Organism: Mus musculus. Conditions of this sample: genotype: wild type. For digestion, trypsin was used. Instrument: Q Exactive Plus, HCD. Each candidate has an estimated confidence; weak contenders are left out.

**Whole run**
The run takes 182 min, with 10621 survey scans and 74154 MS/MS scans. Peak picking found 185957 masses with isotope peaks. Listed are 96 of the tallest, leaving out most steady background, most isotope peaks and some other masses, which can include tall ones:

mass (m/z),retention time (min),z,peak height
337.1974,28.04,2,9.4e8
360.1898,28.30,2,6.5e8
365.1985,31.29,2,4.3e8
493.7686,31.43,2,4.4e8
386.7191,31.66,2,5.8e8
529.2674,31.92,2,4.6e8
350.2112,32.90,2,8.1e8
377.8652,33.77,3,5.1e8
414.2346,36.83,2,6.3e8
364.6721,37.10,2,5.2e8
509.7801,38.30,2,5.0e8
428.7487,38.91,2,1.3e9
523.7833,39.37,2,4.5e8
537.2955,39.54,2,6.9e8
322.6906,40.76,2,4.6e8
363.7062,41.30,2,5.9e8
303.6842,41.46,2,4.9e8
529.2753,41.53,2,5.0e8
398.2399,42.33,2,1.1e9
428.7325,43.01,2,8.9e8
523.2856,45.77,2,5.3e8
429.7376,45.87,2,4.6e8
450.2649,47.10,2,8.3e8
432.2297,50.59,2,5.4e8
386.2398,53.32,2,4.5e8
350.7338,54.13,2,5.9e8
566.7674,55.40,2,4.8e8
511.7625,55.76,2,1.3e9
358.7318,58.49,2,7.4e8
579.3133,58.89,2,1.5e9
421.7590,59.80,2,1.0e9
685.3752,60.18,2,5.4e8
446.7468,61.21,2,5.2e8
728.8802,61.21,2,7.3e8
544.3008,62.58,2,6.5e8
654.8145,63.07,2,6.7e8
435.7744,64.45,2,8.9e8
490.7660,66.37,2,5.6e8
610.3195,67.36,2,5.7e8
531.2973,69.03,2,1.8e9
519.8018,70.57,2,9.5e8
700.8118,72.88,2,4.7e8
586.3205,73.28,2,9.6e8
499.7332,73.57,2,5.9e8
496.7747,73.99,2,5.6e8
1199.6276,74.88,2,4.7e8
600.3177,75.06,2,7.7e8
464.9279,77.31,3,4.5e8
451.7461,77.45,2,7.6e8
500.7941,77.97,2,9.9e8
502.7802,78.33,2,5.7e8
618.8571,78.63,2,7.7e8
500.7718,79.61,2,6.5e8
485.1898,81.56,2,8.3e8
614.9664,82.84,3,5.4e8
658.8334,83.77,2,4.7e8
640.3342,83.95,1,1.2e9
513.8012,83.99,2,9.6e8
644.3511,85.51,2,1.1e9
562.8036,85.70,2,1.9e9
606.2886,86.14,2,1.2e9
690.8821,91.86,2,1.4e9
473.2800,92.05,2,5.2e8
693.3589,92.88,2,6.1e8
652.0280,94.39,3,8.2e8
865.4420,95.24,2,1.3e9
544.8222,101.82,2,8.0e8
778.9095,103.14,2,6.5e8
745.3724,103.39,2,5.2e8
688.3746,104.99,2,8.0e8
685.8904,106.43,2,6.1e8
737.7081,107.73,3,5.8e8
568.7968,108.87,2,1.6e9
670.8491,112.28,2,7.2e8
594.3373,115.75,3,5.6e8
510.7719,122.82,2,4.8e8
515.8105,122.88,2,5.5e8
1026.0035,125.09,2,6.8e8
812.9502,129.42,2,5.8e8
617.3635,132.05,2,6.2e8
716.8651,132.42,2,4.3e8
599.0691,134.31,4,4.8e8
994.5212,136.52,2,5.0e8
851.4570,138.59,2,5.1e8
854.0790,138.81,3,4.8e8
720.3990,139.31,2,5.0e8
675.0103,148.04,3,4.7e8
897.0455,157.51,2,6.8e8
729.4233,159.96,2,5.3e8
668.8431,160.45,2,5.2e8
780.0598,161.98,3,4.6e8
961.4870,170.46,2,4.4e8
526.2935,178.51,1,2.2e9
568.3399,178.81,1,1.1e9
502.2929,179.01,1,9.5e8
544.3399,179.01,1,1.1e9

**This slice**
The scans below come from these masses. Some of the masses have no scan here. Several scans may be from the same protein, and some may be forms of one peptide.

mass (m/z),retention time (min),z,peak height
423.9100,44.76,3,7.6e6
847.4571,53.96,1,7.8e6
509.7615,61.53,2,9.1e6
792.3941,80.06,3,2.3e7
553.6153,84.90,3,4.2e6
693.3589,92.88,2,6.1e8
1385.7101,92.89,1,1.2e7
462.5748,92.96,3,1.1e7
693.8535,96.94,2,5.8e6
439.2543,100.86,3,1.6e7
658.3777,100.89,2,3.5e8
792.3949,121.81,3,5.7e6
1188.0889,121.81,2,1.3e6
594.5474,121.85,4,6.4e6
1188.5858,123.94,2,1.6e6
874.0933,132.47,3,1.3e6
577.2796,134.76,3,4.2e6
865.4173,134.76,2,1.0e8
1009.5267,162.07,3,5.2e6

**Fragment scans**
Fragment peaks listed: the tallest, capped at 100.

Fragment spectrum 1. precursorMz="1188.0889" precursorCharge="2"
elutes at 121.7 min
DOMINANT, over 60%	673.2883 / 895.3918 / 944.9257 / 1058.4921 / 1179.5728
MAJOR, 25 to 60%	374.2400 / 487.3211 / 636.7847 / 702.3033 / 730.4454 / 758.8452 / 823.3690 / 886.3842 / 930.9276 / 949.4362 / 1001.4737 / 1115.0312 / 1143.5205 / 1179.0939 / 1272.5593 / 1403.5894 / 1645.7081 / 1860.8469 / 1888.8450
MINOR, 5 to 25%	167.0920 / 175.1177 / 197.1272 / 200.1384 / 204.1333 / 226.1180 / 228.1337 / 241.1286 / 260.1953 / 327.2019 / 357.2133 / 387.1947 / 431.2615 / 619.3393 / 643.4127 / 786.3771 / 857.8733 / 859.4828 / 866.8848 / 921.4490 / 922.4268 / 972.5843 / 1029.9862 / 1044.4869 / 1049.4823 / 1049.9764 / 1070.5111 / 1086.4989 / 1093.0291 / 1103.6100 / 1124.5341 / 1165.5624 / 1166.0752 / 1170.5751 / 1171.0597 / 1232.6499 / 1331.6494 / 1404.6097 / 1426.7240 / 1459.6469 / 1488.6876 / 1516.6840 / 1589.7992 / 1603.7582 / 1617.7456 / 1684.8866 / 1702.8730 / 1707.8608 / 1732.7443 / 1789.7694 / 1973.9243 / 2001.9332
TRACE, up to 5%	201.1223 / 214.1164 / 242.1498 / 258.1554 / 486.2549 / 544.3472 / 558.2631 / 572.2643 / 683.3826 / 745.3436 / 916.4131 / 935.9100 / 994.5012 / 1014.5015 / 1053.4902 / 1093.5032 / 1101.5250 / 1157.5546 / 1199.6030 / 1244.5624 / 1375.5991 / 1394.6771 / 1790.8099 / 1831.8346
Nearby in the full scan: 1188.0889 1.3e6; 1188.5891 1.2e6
Peptide call: TREGNDLYH[Carbamidomethyl]EMIESGVINLK, 90%
Peak labels:
- 260.1953: y2
- 374.2400: y3
- 487.3211: y4
- 643.4127: y6
- 730.4454: y7
- 859.4828: y8
- 972.5843: y9
- 1103.6100: y10
- 1232.6499: y11
- 1426.7240: y12
- 1589.7992: y13
- 1702.8730: y14
- 258.1554: b2
- 387.1947: b3
- 558.2631: b5
- 673.2883: b6
- 786.3771: b7
- 949.4362: b8
- 1143.5205: b9
- 1272.5593: b10
- 636.7847: b10 2+
- 1403.5894: b11
- 702.3033: b11 2+
- 1516.6840: b12
- 758.8452: b12 2+
- 1645.7081: b13
- 823.3690: b13 2+
- 1732.7443: b14
- 866.8848: b14 2+
- 1789.7694: b15
- 895.3918: b15 2+
- 1888.8450: b16
- 944.9257: b16 2+
- 2001.9332: b17
- 1001.4737: b17 2+
- 1058.4921: b18 2+
- 1115.0312: b19 2+
- 357.2133: y3-NH3
- 1684.8866: y14-H2O
- 241.1286: b2-NH3
- 857.8733: b14-H2O 2+
- 886.3842: b15-H2O 2+
- 935.9100: b16-H2O 2+
- 1049.4823: b18-H2O 2+
- 1049.9764: b18-NH3 2+
- 1244.5624: a10
- 1375.5991: a11
- 1488.6876: a12
- 1860.8469: a16
- 1973.9243: a17
- 1179.0939: precursor-H2O 2+
- 1179.5728: precursor-NH3 2+
- 200.1384: internal-IN-CO
- 228.1337: internal-IN
- 327.2019: internal-VIN

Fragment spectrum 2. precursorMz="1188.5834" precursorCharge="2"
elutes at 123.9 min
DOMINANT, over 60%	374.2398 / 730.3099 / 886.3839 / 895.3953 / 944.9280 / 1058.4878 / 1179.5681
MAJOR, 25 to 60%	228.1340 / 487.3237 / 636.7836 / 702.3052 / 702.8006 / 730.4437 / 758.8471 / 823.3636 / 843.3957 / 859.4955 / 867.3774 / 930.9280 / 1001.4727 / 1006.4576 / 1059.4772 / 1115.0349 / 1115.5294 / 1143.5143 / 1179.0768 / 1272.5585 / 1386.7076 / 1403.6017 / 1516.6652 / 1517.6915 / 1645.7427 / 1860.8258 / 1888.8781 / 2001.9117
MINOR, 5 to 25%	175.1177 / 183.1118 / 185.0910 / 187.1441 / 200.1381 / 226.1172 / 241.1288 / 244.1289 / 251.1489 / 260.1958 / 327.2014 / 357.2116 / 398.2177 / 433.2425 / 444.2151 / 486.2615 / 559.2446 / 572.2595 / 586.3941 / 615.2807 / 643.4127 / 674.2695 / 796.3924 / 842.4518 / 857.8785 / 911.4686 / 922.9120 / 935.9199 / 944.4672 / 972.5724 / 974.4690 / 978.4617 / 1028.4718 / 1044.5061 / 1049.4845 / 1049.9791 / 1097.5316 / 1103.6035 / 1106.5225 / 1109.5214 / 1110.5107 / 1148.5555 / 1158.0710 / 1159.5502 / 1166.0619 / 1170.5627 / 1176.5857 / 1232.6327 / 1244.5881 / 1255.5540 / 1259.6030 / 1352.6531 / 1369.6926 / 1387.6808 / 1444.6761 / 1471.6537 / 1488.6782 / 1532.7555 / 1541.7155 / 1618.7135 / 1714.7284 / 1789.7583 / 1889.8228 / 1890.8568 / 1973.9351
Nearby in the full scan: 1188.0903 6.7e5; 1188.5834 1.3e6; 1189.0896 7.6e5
Peptide call: no reliable match

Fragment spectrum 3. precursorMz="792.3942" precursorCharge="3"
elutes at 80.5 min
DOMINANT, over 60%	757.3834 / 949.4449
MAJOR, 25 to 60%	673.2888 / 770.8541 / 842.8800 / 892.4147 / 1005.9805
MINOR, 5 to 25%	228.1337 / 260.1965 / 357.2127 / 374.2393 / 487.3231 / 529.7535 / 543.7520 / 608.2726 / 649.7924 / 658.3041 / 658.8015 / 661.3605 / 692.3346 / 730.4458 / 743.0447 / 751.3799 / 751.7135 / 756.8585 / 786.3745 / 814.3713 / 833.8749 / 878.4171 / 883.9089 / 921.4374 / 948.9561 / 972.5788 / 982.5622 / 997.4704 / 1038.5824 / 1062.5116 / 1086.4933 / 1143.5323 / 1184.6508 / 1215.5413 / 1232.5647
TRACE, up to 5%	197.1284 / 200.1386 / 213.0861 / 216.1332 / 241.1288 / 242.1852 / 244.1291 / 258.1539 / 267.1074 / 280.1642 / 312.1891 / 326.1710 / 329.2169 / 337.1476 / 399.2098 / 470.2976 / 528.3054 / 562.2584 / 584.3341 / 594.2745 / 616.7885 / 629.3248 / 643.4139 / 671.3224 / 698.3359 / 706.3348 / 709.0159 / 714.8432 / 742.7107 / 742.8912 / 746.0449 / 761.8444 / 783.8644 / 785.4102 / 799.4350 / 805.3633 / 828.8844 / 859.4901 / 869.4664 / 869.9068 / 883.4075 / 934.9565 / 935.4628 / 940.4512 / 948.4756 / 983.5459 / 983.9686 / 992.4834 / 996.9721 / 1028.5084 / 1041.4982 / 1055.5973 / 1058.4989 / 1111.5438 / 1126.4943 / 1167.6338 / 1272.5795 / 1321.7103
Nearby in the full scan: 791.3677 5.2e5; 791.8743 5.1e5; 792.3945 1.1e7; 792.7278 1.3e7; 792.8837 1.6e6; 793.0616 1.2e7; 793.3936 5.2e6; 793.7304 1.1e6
Peptide call: no peptide assigned

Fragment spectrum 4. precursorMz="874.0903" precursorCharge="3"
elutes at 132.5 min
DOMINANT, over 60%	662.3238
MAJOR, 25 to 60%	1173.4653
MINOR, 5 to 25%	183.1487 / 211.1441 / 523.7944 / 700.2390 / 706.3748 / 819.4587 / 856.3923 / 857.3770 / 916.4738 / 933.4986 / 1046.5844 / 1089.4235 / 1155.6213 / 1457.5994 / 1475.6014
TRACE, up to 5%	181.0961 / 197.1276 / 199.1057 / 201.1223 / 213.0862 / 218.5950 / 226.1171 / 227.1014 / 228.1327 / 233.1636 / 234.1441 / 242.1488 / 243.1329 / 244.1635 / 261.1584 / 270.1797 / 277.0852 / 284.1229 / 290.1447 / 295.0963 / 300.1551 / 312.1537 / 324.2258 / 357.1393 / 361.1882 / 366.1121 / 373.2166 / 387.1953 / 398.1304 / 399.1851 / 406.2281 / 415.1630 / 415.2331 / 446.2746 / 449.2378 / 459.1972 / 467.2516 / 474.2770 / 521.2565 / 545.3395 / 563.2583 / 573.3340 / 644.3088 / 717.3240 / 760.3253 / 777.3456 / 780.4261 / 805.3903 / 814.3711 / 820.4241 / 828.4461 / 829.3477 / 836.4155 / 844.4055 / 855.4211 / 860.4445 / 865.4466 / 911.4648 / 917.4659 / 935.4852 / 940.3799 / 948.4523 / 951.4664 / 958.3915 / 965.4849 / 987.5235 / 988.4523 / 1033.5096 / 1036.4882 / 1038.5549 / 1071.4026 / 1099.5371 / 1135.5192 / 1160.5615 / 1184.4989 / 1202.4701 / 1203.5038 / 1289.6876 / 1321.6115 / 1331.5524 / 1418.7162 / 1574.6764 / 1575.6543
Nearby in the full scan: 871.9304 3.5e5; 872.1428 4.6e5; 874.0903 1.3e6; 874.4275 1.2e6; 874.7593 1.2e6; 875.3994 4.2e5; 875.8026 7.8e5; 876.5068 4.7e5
Peptide call: EGNDLYHEMIESGVINLK[Carbamidomethyl]DATSK, 90%
Peak labels:
- 234.1441: y2
- 406.2281: y4
- 521.2565: y5
- 706.3748: y6
- 819.4587: y7
- 933.4986: y8
- 467.2516: y8 2+
- 1046.5844: y9
- 523.7944: y9 2+
- 573.3340: y10 2+
- 1289.6876: y12
- 1160.5615: y20 2+
- 829.3477: b7
- 958.3915: b8
- 1089.4235: b9
- 1331.5524: b11
- 1475.6014: b13
- 1574.6764: b14
- 916.4738: y8-NH3
- 398.1304: b4-H2O
- 940.3799: b8-H2O
- 1071.4026: b9-H2O
- 1184.4989: b10-H2O
- 1457.5994: b13-H2O
- 270.1797: internal-GVI

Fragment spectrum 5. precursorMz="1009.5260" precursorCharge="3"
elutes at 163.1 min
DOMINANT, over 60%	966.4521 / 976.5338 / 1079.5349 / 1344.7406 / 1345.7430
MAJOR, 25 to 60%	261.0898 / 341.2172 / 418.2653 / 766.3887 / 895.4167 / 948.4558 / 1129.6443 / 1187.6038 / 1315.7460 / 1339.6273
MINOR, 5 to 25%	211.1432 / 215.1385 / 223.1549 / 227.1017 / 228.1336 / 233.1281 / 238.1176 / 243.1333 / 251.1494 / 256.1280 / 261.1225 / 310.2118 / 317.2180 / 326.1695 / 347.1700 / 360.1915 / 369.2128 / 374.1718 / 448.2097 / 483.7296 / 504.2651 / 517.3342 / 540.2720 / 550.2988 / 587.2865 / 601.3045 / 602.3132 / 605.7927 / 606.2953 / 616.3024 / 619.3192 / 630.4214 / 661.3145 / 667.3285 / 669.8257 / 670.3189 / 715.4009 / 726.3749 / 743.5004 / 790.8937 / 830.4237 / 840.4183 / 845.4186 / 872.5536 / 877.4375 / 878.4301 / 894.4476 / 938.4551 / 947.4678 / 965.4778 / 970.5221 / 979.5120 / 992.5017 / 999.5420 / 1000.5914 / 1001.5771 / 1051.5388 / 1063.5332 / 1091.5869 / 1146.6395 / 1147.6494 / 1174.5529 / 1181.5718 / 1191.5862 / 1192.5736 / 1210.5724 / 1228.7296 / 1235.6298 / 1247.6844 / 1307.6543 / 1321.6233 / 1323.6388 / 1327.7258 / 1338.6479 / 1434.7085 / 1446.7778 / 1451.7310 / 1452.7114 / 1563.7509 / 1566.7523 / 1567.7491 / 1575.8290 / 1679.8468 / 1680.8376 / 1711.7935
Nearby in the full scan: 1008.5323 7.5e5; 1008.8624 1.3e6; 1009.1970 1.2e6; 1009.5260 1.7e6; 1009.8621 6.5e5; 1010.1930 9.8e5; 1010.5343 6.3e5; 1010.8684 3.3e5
Peptide call: QFAPIHAEAPEFIEMSVEQEILVTGIK, 99%
Peak labels:
- 317.2180: y3
- 418.2653: y4
- 517.3342: y5
- 630.4214: y6
- 743.5004: y7
- 872.5536: y8
- 1000.5914: y9
- 1129.6443: y10
- 1228.7296: y11
- 1315.7460: y12
- 1446.7778: y13
- 1575.8290: y14
- 1235.6298: y22 2+
- 347.1700: b3
- 894.4476: b8
- 965.4778: b9
- 1191.5862: b11
- 1338.6479: b12
- 669.8257: b12 2+
- 1451.7310: b13
- 726.3749: b13 2+
- 790.8937: b14 2+
- 1711.7935: b15
- 947.4678: b9-H2O
- 948.4558: b9-NH3
- 1174.5529: b11-NH3
- 587.2865: b11-H2O 2+
- 1321.6233: b12-NH3
- 661.3145: b12-NH3 2+
- 1434.7085: b13-NH3
- 1563.7509: b14-NH3
- 374.1718: internal-PEF
- 619.3192: internal-PIHAEA

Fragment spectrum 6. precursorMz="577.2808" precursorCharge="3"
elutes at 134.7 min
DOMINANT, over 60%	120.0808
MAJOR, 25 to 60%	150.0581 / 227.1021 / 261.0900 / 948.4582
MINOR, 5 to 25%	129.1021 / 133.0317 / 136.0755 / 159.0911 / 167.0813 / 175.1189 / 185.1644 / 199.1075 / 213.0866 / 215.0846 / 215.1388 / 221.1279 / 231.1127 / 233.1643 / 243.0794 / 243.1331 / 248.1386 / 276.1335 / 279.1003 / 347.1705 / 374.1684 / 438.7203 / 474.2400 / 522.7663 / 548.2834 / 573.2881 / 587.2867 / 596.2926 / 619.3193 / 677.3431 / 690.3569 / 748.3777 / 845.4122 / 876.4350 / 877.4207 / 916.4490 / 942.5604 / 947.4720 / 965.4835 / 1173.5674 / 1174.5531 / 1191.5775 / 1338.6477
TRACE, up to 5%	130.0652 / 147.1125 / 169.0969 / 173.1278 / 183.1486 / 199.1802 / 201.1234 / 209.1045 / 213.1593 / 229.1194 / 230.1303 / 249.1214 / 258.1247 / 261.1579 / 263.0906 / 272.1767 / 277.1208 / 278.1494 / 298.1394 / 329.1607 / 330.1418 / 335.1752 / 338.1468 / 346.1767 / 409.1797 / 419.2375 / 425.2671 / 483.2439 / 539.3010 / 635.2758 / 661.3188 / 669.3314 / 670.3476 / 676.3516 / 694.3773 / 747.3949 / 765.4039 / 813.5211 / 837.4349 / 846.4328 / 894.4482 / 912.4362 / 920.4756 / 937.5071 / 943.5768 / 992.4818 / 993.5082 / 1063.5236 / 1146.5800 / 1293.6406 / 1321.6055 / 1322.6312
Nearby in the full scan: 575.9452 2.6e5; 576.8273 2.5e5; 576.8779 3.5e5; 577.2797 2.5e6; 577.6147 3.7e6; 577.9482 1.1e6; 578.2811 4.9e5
Relative to scan 5, this peptide measures about 1296.74 Da lighter. Recurring here: that scan's b3, b8, b9, b11 and b12. Shifted by that mass: scan 5's y14 to 279.1003 (y2 here).
Peptide call: QFAPIHAEAPEFIEM, 99%
Peak labels:
- 150.0581: y1
- 279.1003: y2
- 276.1335: b2
- 347.1705: b3
- 765.4039: b7
- 894.4482: b8
- 965.4835: b9
- 483.2439: b9 2+
- 1191.5775: b11
- 596.2926: b11 2+
- 1338.6477: b12
- 261.0900: y2-H2O
- 258.1247: b2-H2O
- 329.1607: b3-H2O
- 330.1418: b3-NH3
- 539.3010: b5-H2O
- 676.3516: b6-H2O
- 677.3431: b6-NH3
- 747.3949: b7-H2O
- 748.3777: b7-NH3
- 876.4350: b8-H2O
- 877.4207: b8-NH3
- 438.7203: b8-H2O 2+
- 947.4720: b9-H2O
- 948.4582: b9-NH3
- 474.2400: b9-H2O 2+
- 522.7663: b10-H2O 2+
- 1173.5674: b11-H2O
- 1174.5531: b11-NH3
- 587.2867: b11-H2O 2+
- 661.3188: b12-NH3 2+
- 248.1386: a2
- 169.0969: internal-AP
- 199.1075: internal-PE-CO
- 209.1045: internal-HA
- 215.1388: internal-IE-CO
- 227.1021: internal-PE
- 233.1643: internal-FI-CO
- 243.1331: internal-IE
- 261.1579: internal-FI
- 298.1394: internal-EAP
- 338.1468: internal-HAE
- 374.1684: internal-PEF
- 409.1797: internal-HAEA
- 419.2375: internal-APIH
- 548.2834: internal-PIHAE
- 619.3193: internal-PIHAEA
- 120.0808: immonium F

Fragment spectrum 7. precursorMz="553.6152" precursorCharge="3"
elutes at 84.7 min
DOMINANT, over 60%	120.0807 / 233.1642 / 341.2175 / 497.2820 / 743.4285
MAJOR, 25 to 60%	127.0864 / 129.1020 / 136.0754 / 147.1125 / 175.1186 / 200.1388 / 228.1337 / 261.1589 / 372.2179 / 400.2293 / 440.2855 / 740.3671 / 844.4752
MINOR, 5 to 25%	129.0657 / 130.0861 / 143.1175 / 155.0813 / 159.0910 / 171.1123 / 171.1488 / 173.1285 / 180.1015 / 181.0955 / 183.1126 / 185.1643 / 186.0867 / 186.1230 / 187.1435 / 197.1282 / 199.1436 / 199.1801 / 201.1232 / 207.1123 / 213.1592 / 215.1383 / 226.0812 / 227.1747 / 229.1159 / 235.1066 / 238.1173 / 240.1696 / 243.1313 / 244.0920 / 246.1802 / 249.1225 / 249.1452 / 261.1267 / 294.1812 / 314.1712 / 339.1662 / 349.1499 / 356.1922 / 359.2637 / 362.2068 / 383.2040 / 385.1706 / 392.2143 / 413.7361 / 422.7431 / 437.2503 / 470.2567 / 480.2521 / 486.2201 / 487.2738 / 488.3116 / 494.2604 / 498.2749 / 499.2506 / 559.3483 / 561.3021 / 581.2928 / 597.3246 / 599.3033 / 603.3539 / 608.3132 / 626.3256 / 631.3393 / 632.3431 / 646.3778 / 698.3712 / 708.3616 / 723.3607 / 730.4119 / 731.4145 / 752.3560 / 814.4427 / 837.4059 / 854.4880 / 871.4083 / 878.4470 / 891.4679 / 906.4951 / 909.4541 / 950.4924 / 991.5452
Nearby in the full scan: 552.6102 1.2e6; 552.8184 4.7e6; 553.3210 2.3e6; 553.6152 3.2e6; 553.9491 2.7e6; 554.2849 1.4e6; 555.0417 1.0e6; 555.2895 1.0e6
Peptide call: [Carbamidomethyl]-VALVYGQMNEPPGAR, 70%
Peak labels:
- 175.1186: y1
- 400.2293: y4
- 497.2820: y5
- 249.1452: y5 2+
- 626.3256: y6
- 740.3671: y7
- 871.4083: y8
- 228.1337: b2
- 341.2175: b3
- 440.2855: b4
- 603.3539: b5
- 383.2040: y4-NH3
- 480.2521: y5-NH3
- 608.3132: y6-H2O
- 129.1020: a1
- 200.1388: a2
- 349.1499: internal-YGQ
- 136.0754: immonium Y

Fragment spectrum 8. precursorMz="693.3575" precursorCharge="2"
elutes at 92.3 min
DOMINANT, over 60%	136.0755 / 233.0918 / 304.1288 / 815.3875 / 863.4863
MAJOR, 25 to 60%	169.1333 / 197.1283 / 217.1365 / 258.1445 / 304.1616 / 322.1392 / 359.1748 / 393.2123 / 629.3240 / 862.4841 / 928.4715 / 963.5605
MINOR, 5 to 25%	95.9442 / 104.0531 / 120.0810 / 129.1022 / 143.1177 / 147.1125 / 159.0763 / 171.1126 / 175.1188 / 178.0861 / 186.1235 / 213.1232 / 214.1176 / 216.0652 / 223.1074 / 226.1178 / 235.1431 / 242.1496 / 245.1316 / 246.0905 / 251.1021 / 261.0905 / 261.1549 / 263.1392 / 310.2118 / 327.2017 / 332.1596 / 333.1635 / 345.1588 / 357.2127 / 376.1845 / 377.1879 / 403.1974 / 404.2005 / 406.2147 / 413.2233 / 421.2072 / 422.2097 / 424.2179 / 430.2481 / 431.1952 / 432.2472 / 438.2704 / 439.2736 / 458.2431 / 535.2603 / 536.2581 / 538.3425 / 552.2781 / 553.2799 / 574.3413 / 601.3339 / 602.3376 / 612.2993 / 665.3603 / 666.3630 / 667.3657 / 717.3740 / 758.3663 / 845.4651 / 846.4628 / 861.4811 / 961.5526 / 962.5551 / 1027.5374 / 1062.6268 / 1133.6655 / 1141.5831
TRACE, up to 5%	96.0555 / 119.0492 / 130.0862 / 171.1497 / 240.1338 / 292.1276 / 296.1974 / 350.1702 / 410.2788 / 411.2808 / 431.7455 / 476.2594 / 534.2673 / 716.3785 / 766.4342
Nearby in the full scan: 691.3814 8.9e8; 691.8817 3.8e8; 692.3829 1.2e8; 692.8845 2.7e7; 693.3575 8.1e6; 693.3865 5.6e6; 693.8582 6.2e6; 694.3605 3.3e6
Peptide call: IMNVIGEPIDER, 99%
Peak labels:
- 175.1188: y1
- 304.1616: y2
- 629.3240: y5
- 758.3663: y6
- 815.3875: y7
- 928.4715: y8
- 1027.5374: y9
- 1141.5831: y10
- 245.1316: b2
- 359.1748: b3
- 458.2431: b4
- 612.2993: y5-NH3
- 217.1365: a2
- 430.2481: a4
- 327.2017: internal-NVI
- 345.1588: internal-MNV
- 104.0531: immonium M

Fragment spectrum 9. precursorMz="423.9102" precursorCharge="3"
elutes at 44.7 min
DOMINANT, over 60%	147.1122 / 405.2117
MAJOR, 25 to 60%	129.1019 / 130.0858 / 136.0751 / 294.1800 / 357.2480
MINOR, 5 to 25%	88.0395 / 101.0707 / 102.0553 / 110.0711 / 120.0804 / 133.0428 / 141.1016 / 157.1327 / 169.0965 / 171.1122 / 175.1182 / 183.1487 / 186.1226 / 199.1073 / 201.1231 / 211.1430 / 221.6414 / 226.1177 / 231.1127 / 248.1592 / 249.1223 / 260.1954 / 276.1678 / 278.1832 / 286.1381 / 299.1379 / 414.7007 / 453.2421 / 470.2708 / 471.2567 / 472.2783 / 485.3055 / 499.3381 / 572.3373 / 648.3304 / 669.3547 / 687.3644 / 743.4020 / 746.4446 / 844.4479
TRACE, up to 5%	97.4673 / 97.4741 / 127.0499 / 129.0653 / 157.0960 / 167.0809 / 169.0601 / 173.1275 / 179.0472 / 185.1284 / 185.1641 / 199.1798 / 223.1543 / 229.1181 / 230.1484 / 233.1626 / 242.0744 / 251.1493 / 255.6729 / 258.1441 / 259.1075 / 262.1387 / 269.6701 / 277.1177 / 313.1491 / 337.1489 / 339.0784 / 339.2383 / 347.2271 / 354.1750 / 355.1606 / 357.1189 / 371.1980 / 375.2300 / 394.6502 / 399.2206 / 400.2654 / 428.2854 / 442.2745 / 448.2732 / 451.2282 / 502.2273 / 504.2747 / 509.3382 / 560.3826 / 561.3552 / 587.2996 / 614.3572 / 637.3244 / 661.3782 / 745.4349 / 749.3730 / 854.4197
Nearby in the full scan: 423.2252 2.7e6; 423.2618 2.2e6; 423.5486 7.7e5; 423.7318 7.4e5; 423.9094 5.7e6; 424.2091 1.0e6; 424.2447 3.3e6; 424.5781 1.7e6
Peptide call: [Carbamidomethyl]-GQKVLDSGAPIK, 45%; GQK[Carbamidomethyl]VLDSGAPIK, 30%
Peak labels (first sequence):
- 147.1122: y1
- 260.1954: y2
- 357.2480: y3
- 428.2854: y4
- 485.3055: y5
- 572.3373: y6
- 687.3644: y7
- 371.1980: b3
- 470.2708: b4
- 129.1019: y1-H2O
- 130.0858: y1-NH3
- 339.2383: y3-H2O
- 669.3547: y7-H2O
- 354.1750: b3-NH3
- 453.2421: b4-NH3
- 442.2745: a4
- 226.1177: internal-GAP
- 313.1491: internal-SGAP
- 88.0395: immonium D
- 101.0707: immonium Q

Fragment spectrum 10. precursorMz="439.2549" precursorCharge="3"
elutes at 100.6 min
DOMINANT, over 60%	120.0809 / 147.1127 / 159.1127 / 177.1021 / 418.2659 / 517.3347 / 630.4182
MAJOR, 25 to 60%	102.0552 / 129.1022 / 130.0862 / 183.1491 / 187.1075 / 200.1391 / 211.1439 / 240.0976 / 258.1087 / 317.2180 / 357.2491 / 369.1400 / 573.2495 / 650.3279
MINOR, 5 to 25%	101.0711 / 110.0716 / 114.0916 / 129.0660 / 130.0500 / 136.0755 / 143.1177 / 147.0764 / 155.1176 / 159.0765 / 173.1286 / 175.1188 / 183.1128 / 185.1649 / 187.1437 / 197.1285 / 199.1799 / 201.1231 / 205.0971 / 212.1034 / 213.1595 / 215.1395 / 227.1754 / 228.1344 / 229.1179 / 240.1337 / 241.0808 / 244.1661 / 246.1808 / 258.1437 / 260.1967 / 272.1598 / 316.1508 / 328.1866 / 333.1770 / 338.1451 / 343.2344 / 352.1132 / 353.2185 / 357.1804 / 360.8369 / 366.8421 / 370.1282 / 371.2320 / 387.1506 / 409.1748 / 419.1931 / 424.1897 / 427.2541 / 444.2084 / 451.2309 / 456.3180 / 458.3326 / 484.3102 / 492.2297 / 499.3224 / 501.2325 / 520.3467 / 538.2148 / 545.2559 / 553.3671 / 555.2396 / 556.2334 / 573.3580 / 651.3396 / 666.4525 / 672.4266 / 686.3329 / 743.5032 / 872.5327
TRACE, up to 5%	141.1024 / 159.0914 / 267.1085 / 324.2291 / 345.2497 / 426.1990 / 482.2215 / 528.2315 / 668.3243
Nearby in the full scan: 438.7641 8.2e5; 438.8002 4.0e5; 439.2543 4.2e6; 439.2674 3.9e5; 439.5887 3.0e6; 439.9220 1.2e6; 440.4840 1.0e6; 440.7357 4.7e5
Relative to scan 5, this peptide measures about 1710.81 Da lighter. Shared peaks include scan 5's y3, y4, y5, y6 and y7.
Peptide call: SVEQEILVTGIK, 99%
Peak labels:
- 147.1127: y1
- 260.1967: y2
- 317.2180: y3
- 159.1127: y3 2+
- 418.2659: y4
- 517.3347: y5
- 630.4182: y6
- 743.5032: y7
- 187.1075: b2
- 316.1508: b3
- 444.2084: b4
- 573.2495: b5
- 686.3329: b6
- 129.1022: y1-H2O
- 130.0862: y1-NH3
- 201.1231: y4-NH3 2+
- 499.3224: y5-H2O
- 426.1990: b4-H2O
- 555.2396: b5-H2O
- 668.3243: b6-H2O
- 545.2559: a5
- 240.1337: internal-VTG-H2O
- 258.1437: internal-VTG
- 272.1598: internal-TGI
- 369.1400: internal-EQE-H2O
- 387.1506: internal-EQE
- 101.0711: immonium Q
- 102.0552: immonium E

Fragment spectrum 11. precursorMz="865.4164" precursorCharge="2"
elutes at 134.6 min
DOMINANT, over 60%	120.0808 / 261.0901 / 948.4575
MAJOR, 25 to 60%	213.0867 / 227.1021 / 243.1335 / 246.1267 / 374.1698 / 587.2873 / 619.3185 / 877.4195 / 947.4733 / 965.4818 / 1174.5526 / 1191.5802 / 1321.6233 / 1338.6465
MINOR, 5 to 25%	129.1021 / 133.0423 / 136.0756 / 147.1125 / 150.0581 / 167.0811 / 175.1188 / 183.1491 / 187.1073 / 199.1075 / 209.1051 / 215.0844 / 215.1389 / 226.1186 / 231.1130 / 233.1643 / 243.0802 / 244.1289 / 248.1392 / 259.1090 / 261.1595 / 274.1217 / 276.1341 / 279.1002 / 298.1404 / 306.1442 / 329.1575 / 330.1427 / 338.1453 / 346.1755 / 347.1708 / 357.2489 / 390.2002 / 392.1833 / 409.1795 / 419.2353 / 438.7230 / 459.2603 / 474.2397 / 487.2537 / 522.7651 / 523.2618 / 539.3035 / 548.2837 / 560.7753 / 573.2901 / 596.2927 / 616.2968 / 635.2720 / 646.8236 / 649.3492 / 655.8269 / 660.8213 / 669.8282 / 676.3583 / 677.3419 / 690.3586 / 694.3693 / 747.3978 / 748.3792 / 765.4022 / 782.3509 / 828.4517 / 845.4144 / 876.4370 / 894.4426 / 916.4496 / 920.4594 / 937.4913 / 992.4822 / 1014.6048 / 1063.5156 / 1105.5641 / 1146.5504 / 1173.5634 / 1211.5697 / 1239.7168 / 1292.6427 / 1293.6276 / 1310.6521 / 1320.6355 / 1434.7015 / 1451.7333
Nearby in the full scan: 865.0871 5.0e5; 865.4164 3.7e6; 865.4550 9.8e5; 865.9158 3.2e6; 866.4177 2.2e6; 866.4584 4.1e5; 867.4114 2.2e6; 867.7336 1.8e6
The same neutral mass as scan 6, at another charge and at about the same time. The peaks in common include scan 6's b7, b8, b9, b11, b11 2+, b12, y1 and y2.
Peptide call: QFAPIHAEAPEFIEM, 99%
Peak labels:
- 150.0581: y1
- 279.1002: y2
- 392.1833: y3
- 276.1341: b2
- 347.1708: b3
- 694.3693: b6
- 765.4022: b7
- 894.4426: b8
- 965.4818: b9
- 1191.5802: b11
- 596.2927: b11 2+
- 1338.6465: b12
- 669.8282: b12 2+
- 1451.7333: b13
- 261.0901: y2-H2O
- 374.1698: y3-H2O
- 259.1090: b2-NH3
- 329.1575: b3-H2O
- 330.1427: b3-NH3
- 676.3583: b6-H2O
- 677.3419: b6-NH3
- 747.3978: b7-H2O
- 748.3792: b7-NH3
- 876.4370: b8-H2O
- 877.4195: b8-NH3
- 438.7230: b8-H2O 2+
- 947.4733: b9-H2O
- 948.4575: b9-NH3
- 474.2397: b9-H2O 2+
- 522.7651: b10-H2O 2+
- 523.2618: b10-NH3 2+
- 1173.5634: b11-H2O
- 1174.5526: b11-NH3
- 587.2873: b11-H2O 2+
- 1320.6355: b12-H2O
- 1321.6233: b12-NH3
- 660.8213: b12-H2O 2+
- 1434.7015: b13-NH3
- 248.1392: a2
- 937.4913: a9
- 1310.6521: a12
- 199.1075: internal-PE-CO
- 209.1051: internal-HA
- 215.1389: internal-IE-CO
- 227.1021: internal-PE
- 233.1643: internal-FI-CO
- 243.1335: internal-IE
- 261.1595: internal-FI
- 298.1404: internal-EAP
- 338.1453: internal-HAE
- 390.2002: internal-EFI
- 409.1795: internal-HAEA
- 487.2537: internal-PEFI
- 548.2837: internal-PIHAE
- 616.2968: internal-PEFIE
- 619.3185: internal-PIHAEA
- 120.0808: immonium F

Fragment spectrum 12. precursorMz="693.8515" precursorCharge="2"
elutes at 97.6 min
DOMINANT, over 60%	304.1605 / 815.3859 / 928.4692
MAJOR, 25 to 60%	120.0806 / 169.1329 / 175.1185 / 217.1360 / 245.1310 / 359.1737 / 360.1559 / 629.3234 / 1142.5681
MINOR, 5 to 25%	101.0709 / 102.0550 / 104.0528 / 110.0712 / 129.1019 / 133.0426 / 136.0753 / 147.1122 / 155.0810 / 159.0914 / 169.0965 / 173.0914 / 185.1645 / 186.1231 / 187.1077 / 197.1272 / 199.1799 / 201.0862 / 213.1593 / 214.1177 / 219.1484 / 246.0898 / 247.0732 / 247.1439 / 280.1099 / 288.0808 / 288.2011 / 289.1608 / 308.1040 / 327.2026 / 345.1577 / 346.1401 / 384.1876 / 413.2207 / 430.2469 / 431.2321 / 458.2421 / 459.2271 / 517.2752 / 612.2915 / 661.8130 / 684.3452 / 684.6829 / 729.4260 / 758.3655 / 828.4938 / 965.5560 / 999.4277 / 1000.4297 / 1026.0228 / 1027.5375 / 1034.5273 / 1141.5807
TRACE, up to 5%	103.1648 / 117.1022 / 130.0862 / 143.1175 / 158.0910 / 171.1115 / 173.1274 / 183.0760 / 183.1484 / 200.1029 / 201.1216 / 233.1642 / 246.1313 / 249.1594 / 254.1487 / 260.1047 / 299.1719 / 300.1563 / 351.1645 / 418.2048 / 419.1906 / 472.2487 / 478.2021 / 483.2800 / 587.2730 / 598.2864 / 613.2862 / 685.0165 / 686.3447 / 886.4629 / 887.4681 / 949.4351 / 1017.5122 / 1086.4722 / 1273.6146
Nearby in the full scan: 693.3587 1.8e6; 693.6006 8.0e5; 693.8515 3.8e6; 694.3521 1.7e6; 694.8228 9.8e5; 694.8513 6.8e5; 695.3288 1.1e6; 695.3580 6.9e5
Compared with scan 8, this peptide measures about 0.99 Da heavier. The peaks in common include that scan's b2, y1, y2, y7, y8 and y9. Shifted by that mass: scan 8's b3 to 360.1559, b4 to 459.2271, y10 to 1142.5681.
Peptide call: IMN[Deamidated]VIGEPIDER, 98%
Peak labels:
- 175.1185: y1
- 304.1605: y2
- 419.1906: y3
- 815.3859: y7
- 928.4692: y8
- 1027.5375: y9
- 1142.5681: y10
- 1273.6146: y11
- 245.1310: b2
- 360.1559: b3
- 459.2271: b4
- 629.3234: b6
- 758.3655: b7
- 158.0910: y1-NH3
- 612.2915: y5-NH3
- 217.1360: a2
- 431.2321: a4
- 143.1175: internal-IG-CO
- 171.1115: internal-IG
- 185.1645: internal-VI-CO
- 213.1593: internal-VI
- 247.0732: internal-MN[Deamidated]
- 300.1563: internal-IGE
- 346.1401: internal-MN[Deamidated]V
- 102.0550: immonium E
- 104.0528: immonium M

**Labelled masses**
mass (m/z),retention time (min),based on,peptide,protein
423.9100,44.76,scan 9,[Carbamidomethyl]-GQKVLDSGAPIK (only a guess),"Atp5f1b, if the peptide is right"
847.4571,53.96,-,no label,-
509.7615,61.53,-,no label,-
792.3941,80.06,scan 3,no label,-
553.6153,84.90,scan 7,[Carbamidomethyl]-VALVYGQMNEPPGAR (uncertain),"Atp5f1b, if the peptide is right"
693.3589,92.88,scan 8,IMNVIGEPIDER,Atp5f1b
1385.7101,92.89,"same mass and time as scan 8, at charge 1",IMNVIGEPIDER,Atp5f1b
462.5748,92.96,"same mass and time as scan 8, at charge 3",IMNVIGEPIDER,Atp5f1b
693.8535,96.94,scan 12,IMN[Deamidated]VIGEPIDER,Atp5f1b
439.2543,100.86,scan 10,SVEQEILVTGIK,Atp5f1b
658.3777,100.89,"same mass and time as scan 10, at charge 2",SVEQEILVTGIK,Atp5f1b
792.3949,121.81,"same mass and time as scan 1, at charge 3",TREGNDLYH[Carbamidomethyl]EMIESGVINLK,Atp5f1b
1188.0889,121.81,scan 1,TREGNDLYH[Carbamidomethyl]EMIESGVINLK,Atp5f1b
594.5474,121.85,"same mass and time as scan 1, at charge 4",TREGNDLYH[Carbamidomethyl]EMIESGVINLK,Atp5f1b
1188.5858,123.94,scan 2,no label,-
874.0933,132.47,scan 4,EGNDLYHEMIESGVINLK[Carbamidomethyl]DATSK,Atp5f1b
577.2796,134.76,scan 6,QFAPIHAEAPEFIEM,Atp5f1b
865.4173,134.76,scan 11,QFAPIHAEAPEFIEM,Atp5f1b
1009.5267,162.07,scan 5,QFAPIHAEAPEFIEMSVEQEILVTGIK,Atp5f1b

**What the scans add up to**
- Scans 1, 4, 5, 6, 8, 10, 11 and 12: 6 peptides of ATP synthase F(1) complex catalytic subunit beta, mitochondrial (Atp5f1b, P56480). These scans cover residues 144-155, 162-188 and 240-264 of its 529 residues. Scans 7 and 9 may belong here too.